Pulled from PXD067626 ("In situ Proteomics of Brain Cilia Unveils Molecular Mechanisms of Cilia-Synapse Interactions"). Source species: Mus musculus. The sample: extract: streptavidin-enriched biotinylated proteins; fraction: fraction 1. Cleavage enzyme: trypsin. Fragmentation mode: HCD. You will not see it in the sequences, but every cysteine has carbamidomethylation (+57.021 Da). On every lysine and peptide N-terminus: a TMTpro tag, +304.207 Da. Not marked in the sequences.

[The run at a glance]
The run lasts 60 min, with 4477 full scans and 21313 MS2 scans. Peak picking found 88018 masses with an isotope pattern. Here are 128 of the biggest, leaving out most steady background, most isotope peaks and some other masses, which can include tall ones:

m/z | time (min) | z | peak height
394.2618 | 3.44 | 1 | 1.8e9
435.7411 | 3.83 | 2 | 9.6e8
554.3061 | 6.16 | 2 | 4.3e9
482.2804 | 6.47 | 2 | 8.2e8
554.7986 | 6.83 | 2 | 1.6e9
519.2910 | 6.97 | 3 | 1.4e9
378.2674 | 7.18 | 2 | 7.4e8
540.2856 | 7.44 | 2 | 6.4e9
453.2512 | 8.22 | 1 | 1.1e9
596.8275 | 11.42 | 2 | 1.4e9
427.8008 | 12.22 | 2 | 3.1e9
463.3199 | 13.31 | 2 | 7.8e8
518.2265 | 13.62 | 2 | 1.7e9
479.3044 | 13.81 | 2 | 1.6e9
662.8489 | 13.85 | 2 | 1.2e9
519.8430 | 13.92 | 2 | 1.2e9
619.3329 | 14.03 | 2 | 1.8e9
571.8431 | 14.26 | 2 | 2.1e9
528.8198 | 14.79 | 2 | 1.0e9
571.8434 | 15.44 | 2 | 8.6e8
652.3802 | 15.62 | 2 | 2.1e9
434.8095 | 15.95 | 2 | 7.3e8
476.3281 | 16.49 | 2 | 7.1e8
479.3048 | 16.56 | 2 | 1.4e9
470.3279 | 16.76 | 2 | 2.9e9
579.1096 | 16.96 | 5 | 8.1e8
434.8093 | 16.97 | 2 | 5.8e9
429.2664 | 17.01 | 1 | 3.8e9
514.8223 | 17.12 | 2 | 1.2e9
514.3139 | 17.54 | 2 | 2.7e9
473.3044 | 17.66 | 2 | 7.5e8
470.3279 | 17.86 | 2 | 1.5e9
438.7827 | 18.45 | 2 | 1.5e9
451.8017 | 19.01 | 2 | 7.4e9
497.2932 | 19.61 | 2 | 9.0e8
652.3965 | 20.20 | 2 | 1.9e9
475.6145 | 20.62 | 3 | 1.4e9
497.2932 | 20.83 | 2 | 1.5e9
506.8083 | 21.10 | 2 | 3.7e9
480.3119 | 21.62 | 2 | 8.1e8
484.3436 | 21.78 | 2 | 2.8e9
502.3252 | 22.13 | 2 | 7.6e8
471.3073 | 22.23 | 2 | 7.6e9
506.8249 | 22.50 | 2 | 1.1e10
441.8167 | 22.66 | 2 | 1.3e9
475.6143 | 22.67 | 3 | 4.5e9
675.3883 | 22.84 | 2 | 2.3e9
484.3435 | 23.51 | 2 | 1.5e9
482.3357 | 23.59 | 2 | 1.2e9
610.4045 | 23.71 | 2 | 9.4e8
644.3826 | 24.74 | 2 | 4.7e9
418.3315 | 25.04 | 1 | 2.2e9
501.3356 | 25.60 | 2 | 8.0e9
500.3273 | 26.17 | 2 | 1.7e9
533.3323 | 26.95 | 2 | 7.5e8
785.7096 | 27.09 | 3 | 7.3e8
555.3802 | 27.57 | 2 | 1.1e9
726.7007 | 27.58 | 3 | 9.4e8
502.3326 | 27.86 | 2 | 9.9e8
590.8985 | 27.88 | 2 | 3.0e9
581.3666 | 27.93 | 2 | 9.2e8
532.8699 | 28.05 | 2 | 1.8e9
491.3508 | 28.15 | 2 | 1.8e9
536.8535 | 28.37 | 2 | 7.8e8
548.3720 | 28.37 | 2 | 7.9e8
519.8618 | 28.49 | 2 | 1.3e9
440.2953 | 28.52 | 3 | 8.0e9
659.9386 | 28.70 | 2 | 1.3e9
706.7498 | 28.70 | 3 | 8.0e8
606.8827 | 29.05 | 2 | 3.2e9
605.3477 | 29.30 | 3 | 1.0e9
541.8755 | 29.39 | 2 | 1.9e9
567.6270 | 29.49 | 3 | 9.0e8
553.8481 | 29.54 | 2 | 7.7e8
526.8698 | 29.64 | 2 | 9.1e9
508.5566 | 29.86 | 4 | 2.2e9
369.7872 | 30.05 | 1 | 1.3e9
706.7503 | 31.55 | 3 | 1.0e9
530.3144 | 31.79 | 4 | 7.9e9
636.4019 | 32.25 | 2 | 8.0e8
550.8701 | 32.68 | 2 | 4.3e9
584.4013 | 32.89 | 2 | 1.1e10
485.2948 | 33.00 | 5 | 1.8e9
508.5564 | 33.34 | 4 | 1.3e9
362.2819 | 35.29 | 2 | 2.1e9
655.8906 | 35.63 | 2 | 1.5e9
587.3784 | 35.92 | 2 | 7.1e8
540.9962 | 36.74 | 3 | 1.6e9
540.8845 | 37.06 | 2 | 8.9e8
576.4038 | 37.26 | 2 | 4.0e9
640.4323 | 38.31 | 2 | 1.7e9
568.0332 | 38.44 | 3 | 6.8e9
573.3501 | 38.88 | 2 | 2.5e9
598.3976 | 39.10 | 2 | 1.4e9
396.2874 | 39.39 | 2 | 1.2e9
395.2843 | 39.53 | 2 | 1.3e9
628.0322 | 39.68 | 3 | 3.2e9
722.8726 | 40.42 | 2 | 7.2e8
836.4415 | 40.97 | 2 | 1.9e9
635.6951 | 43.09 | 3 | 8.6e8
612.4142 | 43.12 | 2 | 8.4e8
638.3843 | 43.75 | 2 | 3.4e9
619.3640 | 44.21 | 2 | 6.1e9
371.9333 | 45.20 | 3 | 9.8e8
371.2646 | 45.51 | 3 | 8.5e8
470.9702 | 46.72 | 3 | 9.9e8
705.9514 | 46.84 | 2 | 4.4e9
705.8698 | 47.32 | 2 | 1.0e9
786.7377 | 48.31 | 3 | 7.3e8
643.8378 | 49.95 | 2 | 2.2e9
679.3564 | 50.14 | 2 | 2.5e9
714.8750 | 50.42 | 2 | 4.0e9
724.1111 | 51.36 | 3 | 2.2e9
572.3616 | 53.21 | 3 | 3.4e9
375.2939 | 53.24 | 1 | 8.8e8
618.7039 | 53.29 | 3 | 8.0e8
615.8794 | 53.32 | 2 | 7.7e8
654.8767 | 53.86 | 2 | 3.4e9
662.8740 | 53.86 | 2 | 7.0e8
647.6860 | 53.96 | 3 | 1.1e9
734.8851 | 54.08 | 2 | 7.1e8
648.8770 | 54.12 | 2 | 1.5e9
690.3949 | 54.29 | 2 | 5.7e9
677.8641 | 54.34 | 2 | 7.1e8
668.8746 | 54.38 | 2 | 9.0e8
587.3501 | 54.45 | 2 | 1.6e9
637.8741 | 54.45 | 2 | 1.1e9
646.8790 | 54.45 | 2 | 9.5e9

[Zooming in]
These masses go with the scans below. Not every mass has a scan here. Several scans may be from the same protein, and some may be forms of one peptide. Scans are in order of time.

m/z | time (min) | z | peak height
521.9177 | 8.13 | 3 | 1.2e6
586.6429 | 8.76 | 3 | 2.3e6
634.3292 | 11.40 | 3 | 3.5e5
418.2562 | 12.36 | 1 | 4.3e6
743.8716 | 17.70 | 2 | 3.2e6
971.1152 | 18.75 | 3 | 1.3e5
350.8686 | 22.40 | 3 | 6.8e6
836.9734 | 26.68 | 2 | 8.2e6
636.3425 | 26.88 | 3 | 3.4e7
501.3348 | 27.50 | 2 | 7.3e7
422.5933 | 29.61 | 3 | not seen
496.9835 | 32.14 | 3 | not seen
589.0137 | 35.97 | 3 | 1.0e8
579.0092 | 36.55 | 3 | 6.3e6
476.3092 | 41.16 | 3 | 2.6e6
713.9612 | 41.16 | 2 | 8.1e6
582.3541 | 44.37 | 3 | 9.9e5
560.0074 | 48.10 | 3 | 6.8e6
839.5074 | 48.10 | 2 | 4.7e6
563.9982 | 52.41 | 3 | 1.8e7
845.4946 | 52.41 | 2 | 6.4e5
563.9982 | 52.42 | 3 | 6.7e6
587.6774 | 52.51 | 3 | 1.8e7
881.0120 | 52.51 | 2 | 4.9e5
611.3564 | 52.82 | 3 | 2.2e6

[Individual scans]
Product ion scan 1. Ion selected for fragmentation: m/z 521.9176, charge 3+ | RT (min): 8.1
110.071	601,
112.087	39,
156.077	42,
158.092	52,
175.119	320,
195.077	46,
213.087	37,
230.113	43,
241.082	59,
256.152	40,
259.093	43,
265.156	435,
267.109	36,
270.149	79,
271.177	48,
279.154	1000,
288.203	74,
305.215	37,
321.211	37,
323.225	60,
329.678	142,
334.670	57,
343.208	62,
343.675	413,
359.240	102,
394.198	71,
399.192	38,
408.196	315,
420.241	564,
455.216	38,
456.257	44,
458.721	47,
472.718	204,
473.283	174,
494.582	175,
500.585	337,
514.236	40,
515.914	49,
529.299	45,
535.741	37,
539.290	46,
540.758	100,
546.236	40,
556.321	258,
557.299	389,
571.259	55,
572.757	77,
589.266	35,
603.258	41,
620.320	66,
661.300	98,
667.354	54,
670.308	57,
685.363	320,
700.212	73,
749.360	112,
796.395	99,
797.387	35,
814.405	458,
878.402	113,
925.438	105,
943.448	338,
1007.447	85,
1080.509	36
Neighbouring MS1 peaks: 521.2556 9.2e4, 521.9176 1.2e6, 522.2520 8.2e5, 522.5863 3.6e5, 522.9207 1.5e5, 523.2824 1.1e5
Proposed sequence: N(deam)HEEEM(ox)NALR - firm, 99%
Fragment assignments: 110.071 is immonium H; 112.087 is immonium R-NH3; 158.092 is y1-NH3; 175.119 is y1; 241.082 is int(EE-H2O); 259.093 is int(EE); 267.109 is int(HE); 270.149 is b2-H2O++; 271.177 is y2-NH3; 279.154 is b2++; 288.203 is y2; 305.215 is whole tag; 334.670 is b3-H2O++; 343.675 is b3++; 359.240 is y3; 399.192 is b4-H2O++; 408.196 is b4++; 420.241 is b1; 456.257 is y4-NH3; 472.718 is b5++; 473.283 is y4; 500.585 is parent-CH4SO+++; 515.914 is parent-H2O+++; 539.290 is b2-H2O; 540.758 is y9-CH4SO++; 546.236 is b6++; 556.321 is y5-CH4SO; 557.299 is b2; 572.757 is y9++; 603.258 is b7++; 620.320 is y5; 685.363 is y6-CH4SO; 749.360 is y6; 814.405 is y7-CH4SO; 878.402 is y7; 943.448 is y8-CH4SO; 1007.447 is y8; 1080.509 is y9-CH4SO

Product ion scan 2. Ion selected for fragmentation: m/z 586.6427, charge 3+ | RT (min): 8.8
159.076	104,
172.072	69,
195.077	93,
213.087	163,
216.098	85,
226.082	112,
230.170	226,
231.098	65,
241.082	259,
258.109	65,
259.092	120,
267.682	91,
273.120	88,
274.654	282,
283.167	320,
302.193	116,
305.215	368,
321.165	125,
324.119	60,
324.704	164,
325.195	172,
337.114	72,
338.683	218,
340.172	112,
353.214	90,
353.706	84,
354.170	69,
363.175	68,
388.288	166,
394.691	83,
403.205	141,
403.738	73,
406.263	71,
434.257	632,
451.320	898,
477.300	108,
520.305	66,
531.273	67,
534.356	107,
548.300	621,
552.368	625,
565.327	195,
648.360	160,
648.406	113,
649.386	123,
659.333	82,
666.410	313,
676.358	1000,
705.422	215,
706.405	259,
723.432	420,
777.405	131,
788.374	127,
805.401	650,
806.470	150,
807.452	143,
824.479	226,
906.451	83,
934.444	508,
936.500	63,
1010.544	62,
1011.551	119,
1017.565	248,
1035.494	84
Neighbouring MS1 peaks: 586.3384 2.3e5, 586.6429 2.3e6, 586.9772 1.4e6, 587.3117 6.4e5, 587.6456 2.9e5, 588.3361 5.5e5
Proposed sequence: ENQEETGNTK - firm, 99%
Fragment assignments: 159.076 is int(TG); 172.072 is int(GN); 213.087 is int(ET-H2O); 216.098 is int(NT); 231.098 is int(ET); 241.082 is int(EE-H2O); 258.109 is int(QE); 259.092 is int(EE); 267.682 is y2-H2O++; 273.120 is int(TGN); 305.215 is whole tag; 324.704 is y3-H2O++; 325.195 is y3-NH3++; 353.214 is y4-H2O++; 353.706 is y4-NH3++; 403.738 is y5-H2O++; 406.263 is a1; 434.257 is b1; 451.320 is y1; 520.305 is a2; 531.273 is b2-NH3; 534.356 is y2-H2O; 548.300 is b2; 552.368 is y2; 648.360 is a3; 648.406 is y3-H2O; 649.386 is y3-NH3; 659.333 is b3-NH3; 666.410 is y3; 676.358 is b3; 705.422 is y4-H2O; 706.405 is y4-NH3; 723.432 is y4; 777.405 is a4; 788.374 is b4-NH3; 805.401 is b4; 806.470 is y5-H2O; 807.452 is y5-NH3; 824.479 is y5; 906.451 is a5; 934.444 is b5; 936.500 is y6-NH3; 1035.494 is b6

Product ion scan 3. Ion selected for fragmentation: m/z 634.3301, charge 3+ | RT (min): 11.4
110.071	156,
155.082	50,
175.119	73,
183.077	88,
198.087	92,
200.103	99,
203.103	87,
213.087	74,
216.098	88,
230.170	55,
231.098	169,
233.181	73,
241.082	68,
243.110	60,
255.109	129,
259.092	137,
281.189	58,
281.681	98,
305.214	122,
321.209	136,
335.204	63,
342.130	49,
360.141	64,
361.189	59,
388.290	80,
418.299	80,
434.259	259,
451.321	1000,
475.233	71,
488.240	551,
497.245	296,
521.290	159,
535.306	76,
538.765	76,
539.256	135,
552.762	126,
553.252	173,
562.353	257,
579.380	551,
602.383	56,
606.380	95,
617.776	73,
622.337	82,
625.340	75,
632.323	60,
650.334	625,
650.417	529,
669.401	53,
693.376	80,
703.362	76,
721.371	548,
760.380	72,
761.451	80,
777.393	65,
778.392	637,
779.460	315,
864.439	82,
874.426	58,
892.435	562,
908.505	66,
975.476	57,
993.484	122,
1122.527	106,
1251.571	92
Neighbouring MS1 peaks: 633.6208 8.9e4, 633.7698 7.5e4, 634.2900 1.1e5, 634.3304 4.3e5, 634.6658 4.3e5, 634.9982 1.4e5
Proposed sequence: ESEAGNTEEAQK - firm, 99%
Fragment assignments: 198.087 is int(NT-H2O); 200.103 is int(AQ); 203.103 is int(TE-CO); 213.087 is int(TE-H2O); 216.098 is int(NT); 231.098 is int(TE); 241.082 is int(EE-H2O); 243.110 is int(AGN); 259.092 is int(EE); 281.681 is y2-NH3++; 305.214 is whole tag; 342.130 is int(TEE-H2O); 360.141 is int(TEE); 434.259 is b1; 451.321 is y1; 521.290 is b2; 562.353 is y2-NH3; 579.380 is y2; 622.337 is a3; 632.323 is b3-H2O; 650.334 is b3; 650.417 is y3; 693.376 is a4; 703.362 is b4-H2O; 721.371 is b4; 760.380 is b5-H2O; 761.451 is y4-H2O; 778.392 is b5; 779.460 is y4; 864.439 is a6; 874.426 is b6-H2O; 892.435 is b6; 908.505 is y5; 975.476 is b7-H2O; 993.484 is b7; 1122.527 is b8; 1251.571 is b9

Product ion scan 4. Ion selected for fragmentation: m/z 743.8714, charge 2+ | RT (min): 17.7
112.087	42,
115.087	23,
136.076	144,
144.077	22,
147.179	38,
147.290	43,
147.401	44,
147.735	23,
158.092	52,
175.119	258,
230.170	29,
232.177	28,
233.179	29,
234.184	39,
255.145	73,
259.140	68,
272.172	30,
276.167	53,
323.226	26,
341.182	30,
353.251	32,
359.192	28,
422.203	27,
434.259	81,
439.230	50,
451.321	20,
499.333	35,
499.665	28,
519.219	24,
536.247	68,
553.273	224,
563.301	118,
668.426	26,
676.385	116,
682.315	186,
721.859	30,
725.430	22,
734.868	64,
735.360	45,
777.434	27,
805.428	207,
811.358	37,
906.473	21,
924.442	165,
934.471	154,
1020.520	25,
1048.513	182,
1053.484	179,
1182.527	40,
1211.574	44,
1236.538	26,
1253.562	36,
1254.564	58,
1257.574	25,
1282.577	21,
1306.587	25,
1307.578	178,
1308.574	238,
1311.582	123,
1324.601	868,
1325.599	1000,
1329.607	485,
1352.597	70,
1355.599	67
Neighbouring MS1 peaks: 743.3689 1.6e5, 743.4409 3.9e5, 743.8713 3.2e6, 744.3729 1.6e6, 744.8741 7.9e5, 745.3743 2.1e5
Proposed sequence: EELEENYTR - firm, 99%
Fragment assignments: 112.087 is immonium R-NH3; 136.076 is immonium Y; 158.092 is y1-NH3; 175.119 is y1; 259.140 is y2-NH3; 276.167 is y2; 422.203 is y3-NH3; 434.259 is b1; 439.230 is y3; 536.247 is y4-NH3; 553.273 is y4; 563.301 is b2; 676.385 is b3; 682.315 is y5; 734.868 is parent-H2O++; 735.360 is parent-NH3++; 777.434 is a4; 805.428 is b4; 811.358 is y6; 906.473 is a5; 924.442 is y7; 934.471 is b5; 1020.520 is a6; 1048.513 is b6; 1053.484 is y8; 1211.574 is b7

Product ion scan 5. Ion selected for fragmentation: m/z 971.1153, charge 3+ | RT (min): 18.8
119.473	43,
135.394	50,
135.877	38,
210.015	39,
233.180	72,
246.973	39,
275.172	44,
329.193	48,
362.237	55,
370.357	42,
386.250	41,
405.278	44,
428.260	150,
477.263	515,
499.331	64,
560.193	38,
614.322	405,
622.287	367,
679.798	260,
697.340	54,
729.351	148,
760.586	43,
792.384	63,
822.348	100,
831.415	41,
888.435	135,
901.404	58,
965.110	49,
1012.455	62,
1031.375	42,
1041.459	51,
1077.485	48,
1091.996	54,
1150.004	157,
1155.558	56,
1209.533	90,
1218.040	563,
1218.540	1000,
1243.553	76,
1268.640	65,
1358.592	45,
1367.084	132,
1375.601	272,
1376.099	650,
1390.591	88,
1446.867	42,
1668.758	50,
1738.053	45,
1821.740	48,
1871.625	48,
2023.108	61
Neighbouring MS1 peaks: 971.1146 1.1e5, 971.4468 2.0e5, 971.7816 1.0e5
Proposed sequence: GDP(ox)GPSGPP(ox)GIP(ox)GDDGERGDDGEVGPR - fair, 65%
Fragment assignments: 329.193 is y3; 362.237 is b1; 428.260 is y4; 477.263 is b2; 614.322 is y6; 622.287 is y12++; 679.798 is y13++; 729.351 is y7; 822.348 is y16++; 831.415 is b6; 888.435 is b7; 901.404 is y9; 965.110 is parent-H2O+++; 1012.455 is y20++; 1091.996 is b20++; 1155.558 is b10; 1209.533 is y25-NH3++; 1218.040 is y25++; 1218.540 is y25++ isotope; 1243.553 is y12; 1268.640 is b11; 1358.592 is y13; 1668.758 is b15

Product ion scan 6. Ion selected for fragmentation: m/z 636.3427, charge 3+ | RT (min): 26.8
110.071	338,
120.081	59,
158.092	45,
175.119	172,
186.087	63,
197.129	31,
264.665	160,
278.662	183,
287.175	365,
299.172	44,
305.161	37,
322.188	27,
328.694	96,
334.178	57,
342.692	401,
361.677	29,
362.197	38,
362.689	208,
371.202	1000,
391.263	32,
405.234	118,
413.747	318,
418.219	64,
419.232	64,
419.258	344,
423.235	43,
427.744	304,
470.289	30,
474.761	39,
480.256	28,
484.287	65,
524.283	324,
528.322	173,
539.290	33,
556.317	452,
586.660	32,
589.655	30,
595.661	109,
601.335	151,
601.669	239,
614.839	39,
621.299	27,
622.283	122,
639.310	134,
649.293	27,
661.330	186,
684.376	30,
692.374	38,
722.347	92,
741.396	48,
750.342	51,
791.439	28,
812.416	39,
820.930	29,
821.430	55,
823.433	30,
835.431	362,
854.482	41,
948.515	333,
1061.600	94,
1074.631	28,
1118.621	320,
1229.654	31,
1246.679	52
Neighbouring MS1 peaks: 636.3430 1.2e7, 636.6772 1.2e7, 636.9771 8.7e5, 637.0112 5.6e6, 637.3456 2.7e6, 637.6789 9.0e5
Proposed sequence: NHPRVYQNRDFR via the M+1 peak - firm, 99%
Fragment assignments: 110.071 is immonium H; 120.081 is immonium F; 158.092 is y1-NH3; 175.119 is y1; 278.662 is b2++; 305.161 is y2-NH3; 322.188 is y2; 391.263 is a1; 419.258 is b1; 528.322 is a2; 539.290 is b2-NH3; 556.317 is b2

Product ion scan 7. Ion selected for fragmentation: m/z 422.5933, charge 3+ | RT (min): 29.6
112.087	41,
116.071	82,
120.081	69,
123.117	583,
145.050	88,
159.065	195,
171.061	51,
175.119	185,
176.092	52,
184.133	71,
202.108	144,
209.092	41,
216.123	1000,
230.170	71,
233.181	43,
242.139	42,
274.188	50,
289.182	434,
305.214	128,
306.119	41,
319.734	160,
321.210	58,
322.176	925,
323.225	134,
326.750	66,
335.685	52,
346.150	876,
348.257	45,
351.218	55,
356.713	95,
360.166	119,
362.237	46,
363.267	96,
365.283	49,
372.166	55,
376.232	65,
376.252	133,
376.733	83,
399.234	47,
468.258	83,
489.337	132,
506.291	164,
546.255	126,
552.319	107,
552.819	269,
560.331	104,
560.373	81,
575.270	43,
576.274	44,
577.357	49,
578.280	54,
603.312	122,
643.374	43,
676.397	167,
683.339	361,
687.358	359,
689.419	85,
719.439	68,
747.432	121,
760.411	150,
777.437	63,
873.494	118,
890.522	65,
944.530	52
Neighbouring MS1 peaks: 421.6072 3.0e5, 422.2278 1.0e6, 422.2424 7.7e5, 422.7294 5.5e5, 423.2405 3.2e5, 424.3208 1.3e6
Proposed sequence: ALAEFRVR - firm, 98%
Fragment assignments: 112.087 is immonium R-NH3; 120.081 is immonium F; 175.119 is y1; 274.188 is y2; 289.182 is y4++; 305.214 is whole tag; 348.257 is a1; 376.252 is b1; 489.337 is b2; 560.331 is y4-NH3; 560.373 is b3; 577.357 is y4; 689.419 is b4; 760.411 is y6-NH3; 777.437 is y6; 873.494 is y7-NH3; 890.522 is y7

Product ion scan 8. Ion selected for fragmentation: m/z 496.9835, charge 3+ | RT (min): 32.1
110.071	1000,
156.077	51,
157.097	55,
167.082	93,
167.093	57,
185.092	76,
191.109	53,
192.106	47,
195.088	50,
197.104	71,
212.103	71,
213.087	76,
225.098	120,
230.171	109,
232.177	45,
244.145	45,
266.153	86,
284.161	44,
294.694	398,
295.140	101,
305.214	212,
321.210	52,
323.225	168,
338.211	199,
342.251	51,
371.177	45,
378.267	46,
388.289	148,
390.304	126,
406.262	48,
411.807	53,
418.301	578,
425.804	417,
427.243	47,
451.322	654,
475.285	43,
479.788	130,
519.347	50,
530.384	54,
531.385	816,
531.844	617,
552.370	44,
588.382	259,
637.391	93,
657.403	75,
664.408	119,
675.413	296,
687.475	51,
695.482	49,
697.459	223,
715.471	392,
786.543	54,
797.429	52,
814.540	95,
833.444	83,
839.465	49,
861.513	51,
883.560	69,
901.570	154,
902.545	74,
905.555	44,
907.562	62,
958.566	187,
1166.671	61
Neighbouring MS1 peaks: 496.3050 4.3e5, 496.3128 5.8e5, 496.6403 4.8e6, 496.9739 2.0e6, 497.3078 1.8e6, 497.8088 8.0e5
Proposed sequence: ILPSVSHK - firm, 99%
Fragment assignments: 110.071 is immonium H; 157.097 is int(PS-CO); 167.082 is int(PS-H2O); 185.092 is int(PS); 197.104 is int(SH-CO); 225.098 is int(SH); 266.153 is int(PSV-H2O); 284.161 is int(PSV); 294.694 is y2++; 305.214 is whole tag; 338.211 is y3++; 390.304 is a1; 418.301 is b1; 451.322 is y1; 479.788 is y6++; 531.385 is b2; 588.382 is y2; 657.403 is y3-H2O; 675.413 is y3; 687.475 is a4; 697.459 is b4-H2O; 715.471 is b4; 786.543 is a5; 814.540 is b5; 861.513 is y5; 883.560 is b6-H2O; 901.570 is b6; 958.566 is y6

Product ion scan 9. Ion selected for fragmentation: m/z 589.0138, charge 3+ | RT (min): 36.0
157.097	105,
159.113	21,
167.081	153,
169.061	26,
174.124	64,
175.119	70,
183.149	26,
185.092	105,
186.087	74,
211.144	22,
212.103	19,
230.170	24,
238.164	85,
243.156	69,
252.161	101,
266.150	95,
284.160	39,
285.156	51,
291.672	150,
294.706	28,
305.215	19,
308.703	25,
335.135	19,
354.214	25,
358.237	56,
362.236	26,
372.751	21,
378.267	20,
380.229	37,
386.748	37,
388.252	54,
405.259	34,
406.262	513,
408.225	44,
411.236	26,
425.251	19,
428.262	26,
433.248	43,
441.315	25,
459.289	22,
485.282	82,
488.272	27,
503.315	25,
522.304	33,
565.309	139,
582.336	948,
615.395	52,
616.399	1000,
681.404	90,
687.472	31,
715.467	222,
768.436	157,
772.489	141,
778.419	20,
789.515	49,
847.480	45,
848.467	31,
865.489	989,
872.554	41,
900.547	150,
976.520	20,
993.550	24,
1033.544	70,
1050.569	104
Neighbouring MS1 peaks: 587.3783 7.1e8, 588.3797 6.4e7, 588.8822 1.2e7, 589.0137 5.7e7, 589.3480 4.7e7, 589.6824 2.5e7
Proposed sequence: TPIVGQPSVPGGPVR - fair, 75%
Fragment assignments: 157.097 is int(VG); 167.081 is int(PS-H2O); 175.119 is y1; 183.149 is int(PI-CO); 185.092 is int(PS); 186.087 is int(GQ); 211.144 is int(PI); 212.103 is int(PGG); 266.150 is int(PSV-H2O); 284.160 is int(PSV); 285.156 is int(VGQ); 291.672 is y6++; 305.215 is whole tag; 354.214 is y3-NH3; 378.267 is a1; 406.262 is b1; 408.225 is int(PGGPV); 411.236 is y4-NH3; 428.262 is y4; 433.248 is y9++; 485.282 is y5; 488.272 is y10-H2O++; 503.315 is b2; 565.309 is y6-NH3; 582.336 is y6; 616.399 is b3; 681.404 is y7; 687.472 is a4; 715.467 is b4; 768.436 is y8; 772.489 is b5; 847.480 is y9-H2O; 848.467 is y9-NH3; 865.489 is y9; 872.554 is a6; 900.547 is b6; 976.520 is y10-NH3; 993.550 is y10; 1033.544 is y11-NH3; 1050.569 is y11

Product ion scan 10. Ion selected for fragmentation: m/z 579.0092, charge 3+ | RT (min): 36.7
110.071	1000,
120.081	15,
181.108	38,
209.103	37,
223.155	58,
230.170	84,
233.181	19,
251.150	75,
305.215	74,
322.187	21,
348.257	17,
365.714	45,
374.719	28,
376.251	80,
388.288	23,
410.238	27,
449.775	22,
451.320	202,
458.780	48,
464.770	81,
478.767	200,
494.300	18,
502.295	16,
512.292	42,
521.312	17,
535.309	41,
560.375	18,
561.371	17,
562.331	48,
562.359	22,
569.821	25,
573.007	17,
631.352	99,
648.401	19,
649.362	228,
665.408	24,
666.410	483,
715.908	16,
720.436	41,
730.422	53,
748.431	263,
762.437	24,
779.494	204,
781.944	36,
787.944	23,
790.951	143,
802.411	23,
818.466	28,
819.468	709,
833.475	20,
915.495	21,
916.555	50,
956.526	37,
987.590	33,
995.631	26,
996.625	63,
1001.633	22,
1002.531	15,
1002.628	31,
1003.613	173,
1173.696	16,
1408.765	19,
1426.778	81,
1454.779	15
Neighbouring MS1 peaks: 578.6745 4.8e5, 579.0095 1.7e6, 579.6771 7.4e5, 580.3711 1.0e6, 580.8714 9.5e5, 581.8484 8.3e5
Proposed sequence: AWSVAHLSQK - fair, 75%
Fragment assignments: 110.071 is immonium H; 181.108 is int(AH-CO); 209.103 is int(AH); 223.155 is int(HL-CO); 251.150 is int(HL); 305.215 is whole tag; 322.187 is int(AHL); 348.257 is a1; 376.251 is b1; 449.775 is y5-H2O++; 451.320 is y1; 458.780 is y5++; 478.767 is b6++; 494.300 is y6++; 535.309 is b7++; 561.371 is y2-H2O; 562.331 is b2; 569.821 is b8-H2O++; 573.007 is parent-H2O+++; 631.352 is b3-H2O; 648.401 is y3-H2O; 649.362 is b3; 666.410 is y3; 720.436 is a4; 730.422 is b4-H2O; 748.431 is b4; 779.494 is y4; 819.468 is b5; 916.555 is y5; 956.526 is b6; 987.590 is y6; 1173.696 is y8

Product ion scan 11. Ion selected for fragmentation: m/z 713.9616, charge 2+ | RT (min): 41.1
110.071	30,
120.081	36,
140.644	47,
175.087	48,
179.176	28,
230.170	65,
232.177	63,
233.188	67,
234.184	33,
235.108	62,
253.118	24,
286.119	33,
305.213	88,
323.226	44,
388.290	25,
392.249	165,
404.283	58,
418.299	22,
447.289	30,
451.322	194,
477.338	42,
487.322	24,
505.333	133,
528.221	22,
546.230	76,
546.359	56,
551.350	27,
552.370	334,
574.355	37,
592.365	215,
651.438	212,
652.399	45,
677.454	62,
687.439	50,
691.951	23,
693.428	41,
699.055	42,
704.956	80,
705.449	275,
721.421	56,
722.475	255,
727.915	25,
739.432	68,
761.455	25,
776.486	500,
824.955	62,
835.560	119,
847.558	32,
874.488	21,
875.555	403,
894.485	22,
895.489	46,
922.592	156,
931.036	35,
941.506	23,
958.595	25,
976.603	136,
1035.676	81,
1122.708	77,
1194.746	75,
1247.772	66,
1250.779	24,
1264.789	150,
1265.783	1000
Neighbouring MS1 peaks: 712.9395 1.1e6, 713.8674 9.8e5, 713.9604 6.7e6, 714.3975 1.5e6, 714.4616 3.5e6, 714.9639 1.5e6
Proposed sequence: SLSLAVTK - firm, 99%
Fragment assignments: 305.213 is whole tag; 392.249 is b1; 451.322 is y1; 477.338 is a2; 487.322 is b2-H2O; 505.333 is b2; 552.370 is y2; 574.355 is b3-H2O; 592.365 is b3; 651.438 is y3; 677.454 is a4; 687.439 is b4-H2O; 704.956 is parent-H2O++; 705.449 is b4; 722.475 is y4; 776.486 is b5; 835.560 is y5; 847.558 is a6; 875.555 is b6; 922.592 is y6; 958.595 is b7-H2O; 976.603 is b7; 1035.676 is y7

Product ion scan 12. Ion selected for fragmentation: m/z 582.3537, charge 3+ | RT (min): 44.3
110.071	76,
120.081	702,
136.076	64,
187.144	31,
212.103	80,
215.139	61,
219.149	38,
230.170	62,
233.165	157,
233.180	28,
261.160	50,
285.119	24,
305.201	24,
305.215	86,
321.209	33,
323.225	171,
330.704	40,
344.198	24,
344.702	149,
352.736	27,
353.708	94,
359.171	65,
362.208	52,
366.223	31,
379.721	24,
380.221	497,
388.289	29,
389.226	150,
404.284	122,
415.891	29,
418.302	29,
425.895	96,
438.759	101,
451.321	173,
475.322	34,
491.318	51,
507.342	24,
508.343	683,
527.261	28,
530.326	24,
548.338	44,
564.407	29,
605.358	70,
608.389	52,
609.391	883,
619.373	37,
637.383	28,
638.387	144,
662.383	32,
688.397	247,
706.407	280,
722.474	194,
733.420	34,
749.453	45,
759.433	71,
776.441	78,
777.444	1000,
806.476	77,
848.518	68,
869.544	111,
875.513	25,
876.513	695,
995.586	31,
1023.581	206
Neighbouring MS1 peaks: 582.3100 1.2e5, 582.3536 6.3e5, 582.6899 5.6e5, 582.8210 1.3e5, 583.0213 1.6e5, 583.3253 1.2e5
Proposed sequence: VSGGTAVFITGK - firm, 99%
Fragment assignments: 120.081 is immonium F; 187.144 is int(IT-CO); 215.139 is int(IT); 233.165 is int(FI-CO); 261.160 is int(FI); 305.201 is y3++; 305.215 is whole tag; 344.198 is int(FIT-H2O); 352.736 is y4-H2O++; 362.208 is int(FIT); 404.284 is b1; 451.321 is y1; 491.318 is b2; 508.343 is y2; 530.326 is b3-H2O; 548.338 is b3; 605.358 is b4; 609.391 is y3; 662.383 is y11-H2O++; 688.397 is b5-H2O; 706.407 is b5; 722.474 is y4; 749.453 is a6; 759.433 is b6-H2O; 777.444 is b6; 848.518 is a7; 869.544 is y5; 876.513 is b7; 995.586 is a8; 1023.581 is b8

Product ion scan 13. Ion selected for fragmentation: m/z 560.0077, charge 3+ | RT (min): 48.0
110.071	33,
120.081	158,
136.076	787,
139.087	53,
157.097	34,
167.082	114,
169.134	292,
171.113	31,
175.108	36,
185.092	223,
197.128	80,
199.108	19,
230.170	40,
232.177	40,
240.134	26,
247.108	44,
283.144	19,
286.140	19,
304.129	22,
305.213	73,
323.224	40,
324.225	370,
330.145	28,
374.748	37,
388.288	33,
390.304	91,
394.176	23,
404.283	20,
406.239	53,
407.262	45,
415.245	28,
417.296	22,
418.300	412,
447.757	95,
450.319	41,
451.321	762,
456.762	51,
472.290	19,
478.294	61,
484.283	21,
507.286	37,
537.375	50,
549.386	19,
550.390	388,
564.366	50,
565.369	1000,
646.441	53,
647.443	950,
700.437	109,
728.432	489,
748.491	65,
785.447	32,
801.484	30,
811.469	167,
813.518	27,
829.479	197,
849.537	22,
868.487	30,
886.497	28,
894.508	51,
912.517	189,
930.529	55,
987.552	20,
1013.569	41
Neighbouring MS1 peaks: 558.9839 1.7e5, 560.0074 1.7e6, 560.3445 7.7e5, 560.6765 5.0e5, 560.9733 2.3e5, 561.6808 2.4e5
Proposed sequence: IFYTTTPVK - firm, 99%
Fragment assignments: 120.081 is immonium F; 136.076 is immonium Y; 169.134 is int(PV-CO); 171.113 is int(TP-CO); 197.128 is int(PV); 199.108 is int(TP); 305.213 is whole tag; 324.225 is y3++; 374.748 is y4++; 390.304 is a1; 418.300 is b1; 451.321 is y1; 537.375 is a2; 550.390 is y2; 565.369 is b2; 647.443 is y3; 700.437 is a3; 728.432 is b3; 748.491 is y4; 801.484 is a4; 811.469 is b4-H2O; 829.479 is b4; 849.537 is y5; 912.517 is b5-H2O; 930.529 is b5; 1013.569 is b6-H2O

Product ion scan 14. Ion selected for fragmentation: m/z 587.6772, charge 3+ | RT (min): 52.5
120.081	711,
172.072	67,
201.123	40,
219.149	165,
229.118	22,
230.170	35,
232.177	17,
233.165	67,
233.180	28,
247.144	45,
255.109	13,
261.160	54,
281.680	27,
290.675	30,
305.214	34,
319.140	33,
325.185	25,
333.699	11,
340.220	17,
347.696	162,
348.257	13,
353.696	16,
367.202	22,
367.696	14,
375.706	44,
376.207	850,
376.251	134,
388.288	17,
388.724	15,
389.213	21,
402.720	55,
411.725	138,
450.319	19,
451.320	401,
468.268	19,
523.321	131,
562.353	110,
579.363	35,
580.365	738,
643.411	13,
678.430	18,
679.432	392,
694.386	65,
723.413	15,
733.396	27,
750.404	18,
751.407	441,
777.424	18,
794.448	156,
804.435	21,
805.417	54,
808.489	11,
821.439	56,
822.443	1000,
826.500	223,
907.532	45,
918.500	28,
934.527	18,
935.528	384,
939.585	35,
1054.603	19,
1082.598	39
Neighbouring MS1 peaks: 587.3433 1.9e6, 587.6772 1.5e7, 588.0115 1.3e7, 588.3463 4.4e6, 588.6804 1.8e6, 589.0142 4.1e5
Proposed sequence: AFGNGALFVEK - firm, 99%
Fragment assignments: 120.081 is immonium F; 172.072 is int(GN); 201.123 is int(VE-CO); 219.149 is int(FV-CO); 229.118 is int(VE); 233.165 is int(LF-CO); 247.144 is int(FV); 261.160 is int(LF); 281.680 is y2-H2O++; 305.214 is whole tag; 319.140 is int(FGN); 340.220 is y3++; 348.257 is a1; 376.251 is b1; 451.320 is y1; 523.321 is b2; 562.353 is y2-H2O; 580.365 is y2; 679.432 is y3; 694.386 is b4; 723.413 is a5; 733.396 is b5-H2O; 751.407 is b5; 794.448 is a6; 804.435 is b6-H2O; 805.417 is b6-NH3; 808.489 is y4-H2O; 822.443 is b6; 826.500 is y4; 907.532 is a7; 918.500 is b7-NH3; 935.528 is b7; 939.585 is y5; 1054.603 is a8; 1082.598 is b8

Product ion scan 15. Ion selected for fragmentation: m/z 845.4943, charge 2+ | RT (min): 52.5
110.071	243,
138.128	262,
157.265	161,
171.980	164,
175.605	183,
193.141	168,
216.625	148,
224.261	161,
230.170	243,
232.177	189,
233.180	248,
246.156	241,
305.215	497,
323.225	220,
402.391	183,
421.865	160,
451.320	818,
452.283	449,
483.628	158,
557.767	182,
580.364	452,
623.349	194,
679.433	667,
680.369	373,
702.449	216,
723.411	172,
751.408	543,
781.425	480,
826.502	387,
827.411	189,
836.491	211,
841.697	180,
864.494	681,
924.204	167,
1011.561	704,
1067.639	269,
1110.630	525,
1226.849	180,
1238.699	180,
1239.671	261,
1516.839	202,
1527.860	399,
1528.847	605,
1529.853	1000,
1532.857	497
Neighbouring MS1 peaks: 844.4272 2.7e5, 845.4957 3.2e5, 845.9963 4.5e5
Against scan 14, the neutral mass is about 71.04 Da lighter. Shared peaks include that scan's y1, y2, y3 and y4. Moved by the same mass: that scan's b2 to 452.283 (b1 here), b4 to 623.349 (b3 here), b5 to 680.369 (b4 here), b6 to 751.408 (b5 here), b7 to 864.494 (b6 here).
Proposed sequence: FGNGALFVEK - firm, 99%
Fragment assignments: 305.215 is whole tag; 451.320 is y1; 452.283 is b1; 580.364 is y2; 623.349 is b3; 679.433 is y3; 680.369 is b4; 723.411 is a5; 751.408 is b5; 826.502 is y4; 836.491 is parent-H2O++; 864.494 is b6; 1011.561 is b7; 1067.639 is y7; 1110.630 is b8; 1238.699 is y9; 1239.671 is b9

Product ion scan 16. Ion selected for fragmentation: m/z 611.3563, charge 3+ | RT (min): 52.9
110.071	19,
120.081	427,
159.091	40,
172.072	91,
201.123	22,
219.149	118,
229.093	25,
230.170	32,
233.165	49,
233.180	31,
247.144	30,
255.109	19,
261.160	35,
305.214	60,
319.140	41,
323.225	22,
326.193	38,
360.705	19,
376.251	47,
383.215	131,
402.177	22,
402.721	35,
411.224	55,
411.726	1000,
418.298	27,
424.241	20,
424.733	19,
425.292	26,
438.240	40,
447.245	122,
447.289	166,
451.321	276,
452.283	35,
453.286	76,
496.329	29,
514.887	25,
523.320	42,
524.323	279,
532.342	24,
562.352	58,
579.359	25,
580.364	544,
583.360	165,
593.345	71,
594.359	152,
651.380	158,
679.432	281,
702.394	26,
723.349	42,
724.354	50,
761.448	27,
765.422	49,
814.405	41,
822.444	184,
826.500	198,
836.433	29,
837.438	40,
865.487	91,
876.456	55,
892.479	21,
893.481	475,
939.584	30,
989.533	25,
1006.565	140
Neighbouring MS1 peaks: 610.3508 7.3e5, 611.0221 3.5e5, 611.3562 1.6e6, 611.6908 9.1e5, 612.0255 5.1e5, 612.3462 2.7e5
Compared with scan 14, the neutral mass is about 71.04 Da heavier. Recurring here: that scan's b1, y1, y2, y3, y4 and y5. Moved by the same mass: that scan's b2 to 594.359 (b3 here), b4 to 765.422 (b5 here), b5 to 822.444 (b6 here), b6 to 893.481 (b7 here), b7 to 1006.565 (b8 here).
Proposed sequence: AAFGNGALFVEK - firm, 99%
Fragment assignments: 120.081 is immonium F; 172.072 is int(GN); 219.149 is int(FV-CO); 229.093 is int(GNG); 233.165 is int(LF-CO); 247.144 is int(FV); 261.160 is int(LF); 305.214 is whole tag; 319.140 is int(FGN); 376.251 is b1; 447.289 is b2; 451.321 is y1; 562.352 is y2-H2O; 580.364 is y2; 594.359 is b3; 651.380 is b4; 679.432 is y3; 765.422 is b5; 822.444 is b6; 826.500 is y4; 865.487 is a7; 876.456 is b7-NH3; 893.481 is b7; 939.584 is y5; 989.533 is b8-NH3; 1006.565 is b8

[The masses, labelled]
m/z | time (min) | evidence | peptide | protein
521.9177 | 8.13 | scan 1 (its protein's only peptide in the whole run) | N(deam)HEEEM(ox)NALR | KRT14 of Homo sapiens (or a close relative), a contaminant (rests on one peptide)
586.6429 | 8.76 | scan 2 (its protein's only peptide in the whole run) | ENQEETGNTK | Ermn (rests on one peptide)
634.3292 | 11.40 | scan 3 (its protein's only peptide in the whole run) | ESEAGNTEEAQK | Fam114a2 (rests on one peptide)
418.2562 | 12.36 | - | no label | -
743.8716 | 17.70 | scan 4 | EELEENYTR | Pc
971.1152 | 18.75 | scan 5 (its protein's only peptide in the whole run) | GDP(ox)GPSGPP(ox)GIP(ox)GDDGERGDDGEVGPR (uncertain) | Col5a1, if the peptide is right (rests on one peptide)
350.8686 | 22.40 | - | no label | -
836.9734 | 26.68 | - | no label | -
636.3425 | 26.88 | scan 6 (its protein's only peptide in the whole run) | NHPRVYQNRDFR via the M+1 peak | Thrap3 (rests on one peptide)
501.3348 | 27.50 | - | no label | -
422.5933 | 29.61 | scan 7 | ALAEFRVR | Pc
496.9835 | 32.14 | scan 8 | ILPSVSHK | Hgd
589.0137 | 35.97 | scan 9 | TPIVGQPSVPGGPVR (uncertain) | -
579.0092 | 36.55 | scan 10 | AWSVAHLSQK (uncertain) | -
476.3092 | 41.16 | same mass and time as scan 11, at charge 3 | SLSLAVTK | Hgd
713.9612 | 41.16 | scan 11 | SLSLAVTK | Hgd
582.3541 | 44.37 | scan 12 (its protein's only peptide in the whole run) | VSGGTAVFITGK | Vwa5a (rests on one peptide)
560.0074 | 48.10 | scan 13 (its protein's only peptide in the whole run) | IFYTTTPVK | Lactb2 (rests on one peptide)
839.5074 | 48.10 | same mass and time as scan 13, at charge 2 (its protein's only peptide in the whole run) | IFYTTTPVK | Lactb2 (rests on one peptide)
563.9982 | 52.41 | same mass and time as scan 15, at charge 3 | FGNGALFVEK | Pc
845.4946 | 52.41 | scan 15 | FGNGALFVEK | Pc
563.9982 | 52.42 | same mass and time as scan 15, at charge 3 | FGNGALFVEK | Pc
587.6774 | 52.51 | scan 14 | AFGNGALFVEK | Pc
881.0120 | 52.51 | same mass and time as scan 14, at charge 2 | AFGNGALFVEK | Pc
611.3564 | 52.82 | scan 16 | AAFGNGALFVEK | Pc

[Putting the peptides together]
- Scans 4, 7, 14, 15 and 16: 5 peptides of Pyruvate carboxylase, mitochondrial (Pc, Q05920). These scans cover residues 211-219, 226-237 and 446-453 of its 1178 residues.
- Scans 8 and 11: 2 peptides of Homogentisate 1,2-dioxygenase (Hgd, O09173). These scans cover residues 64-71 and 403-410 of its 445 residues.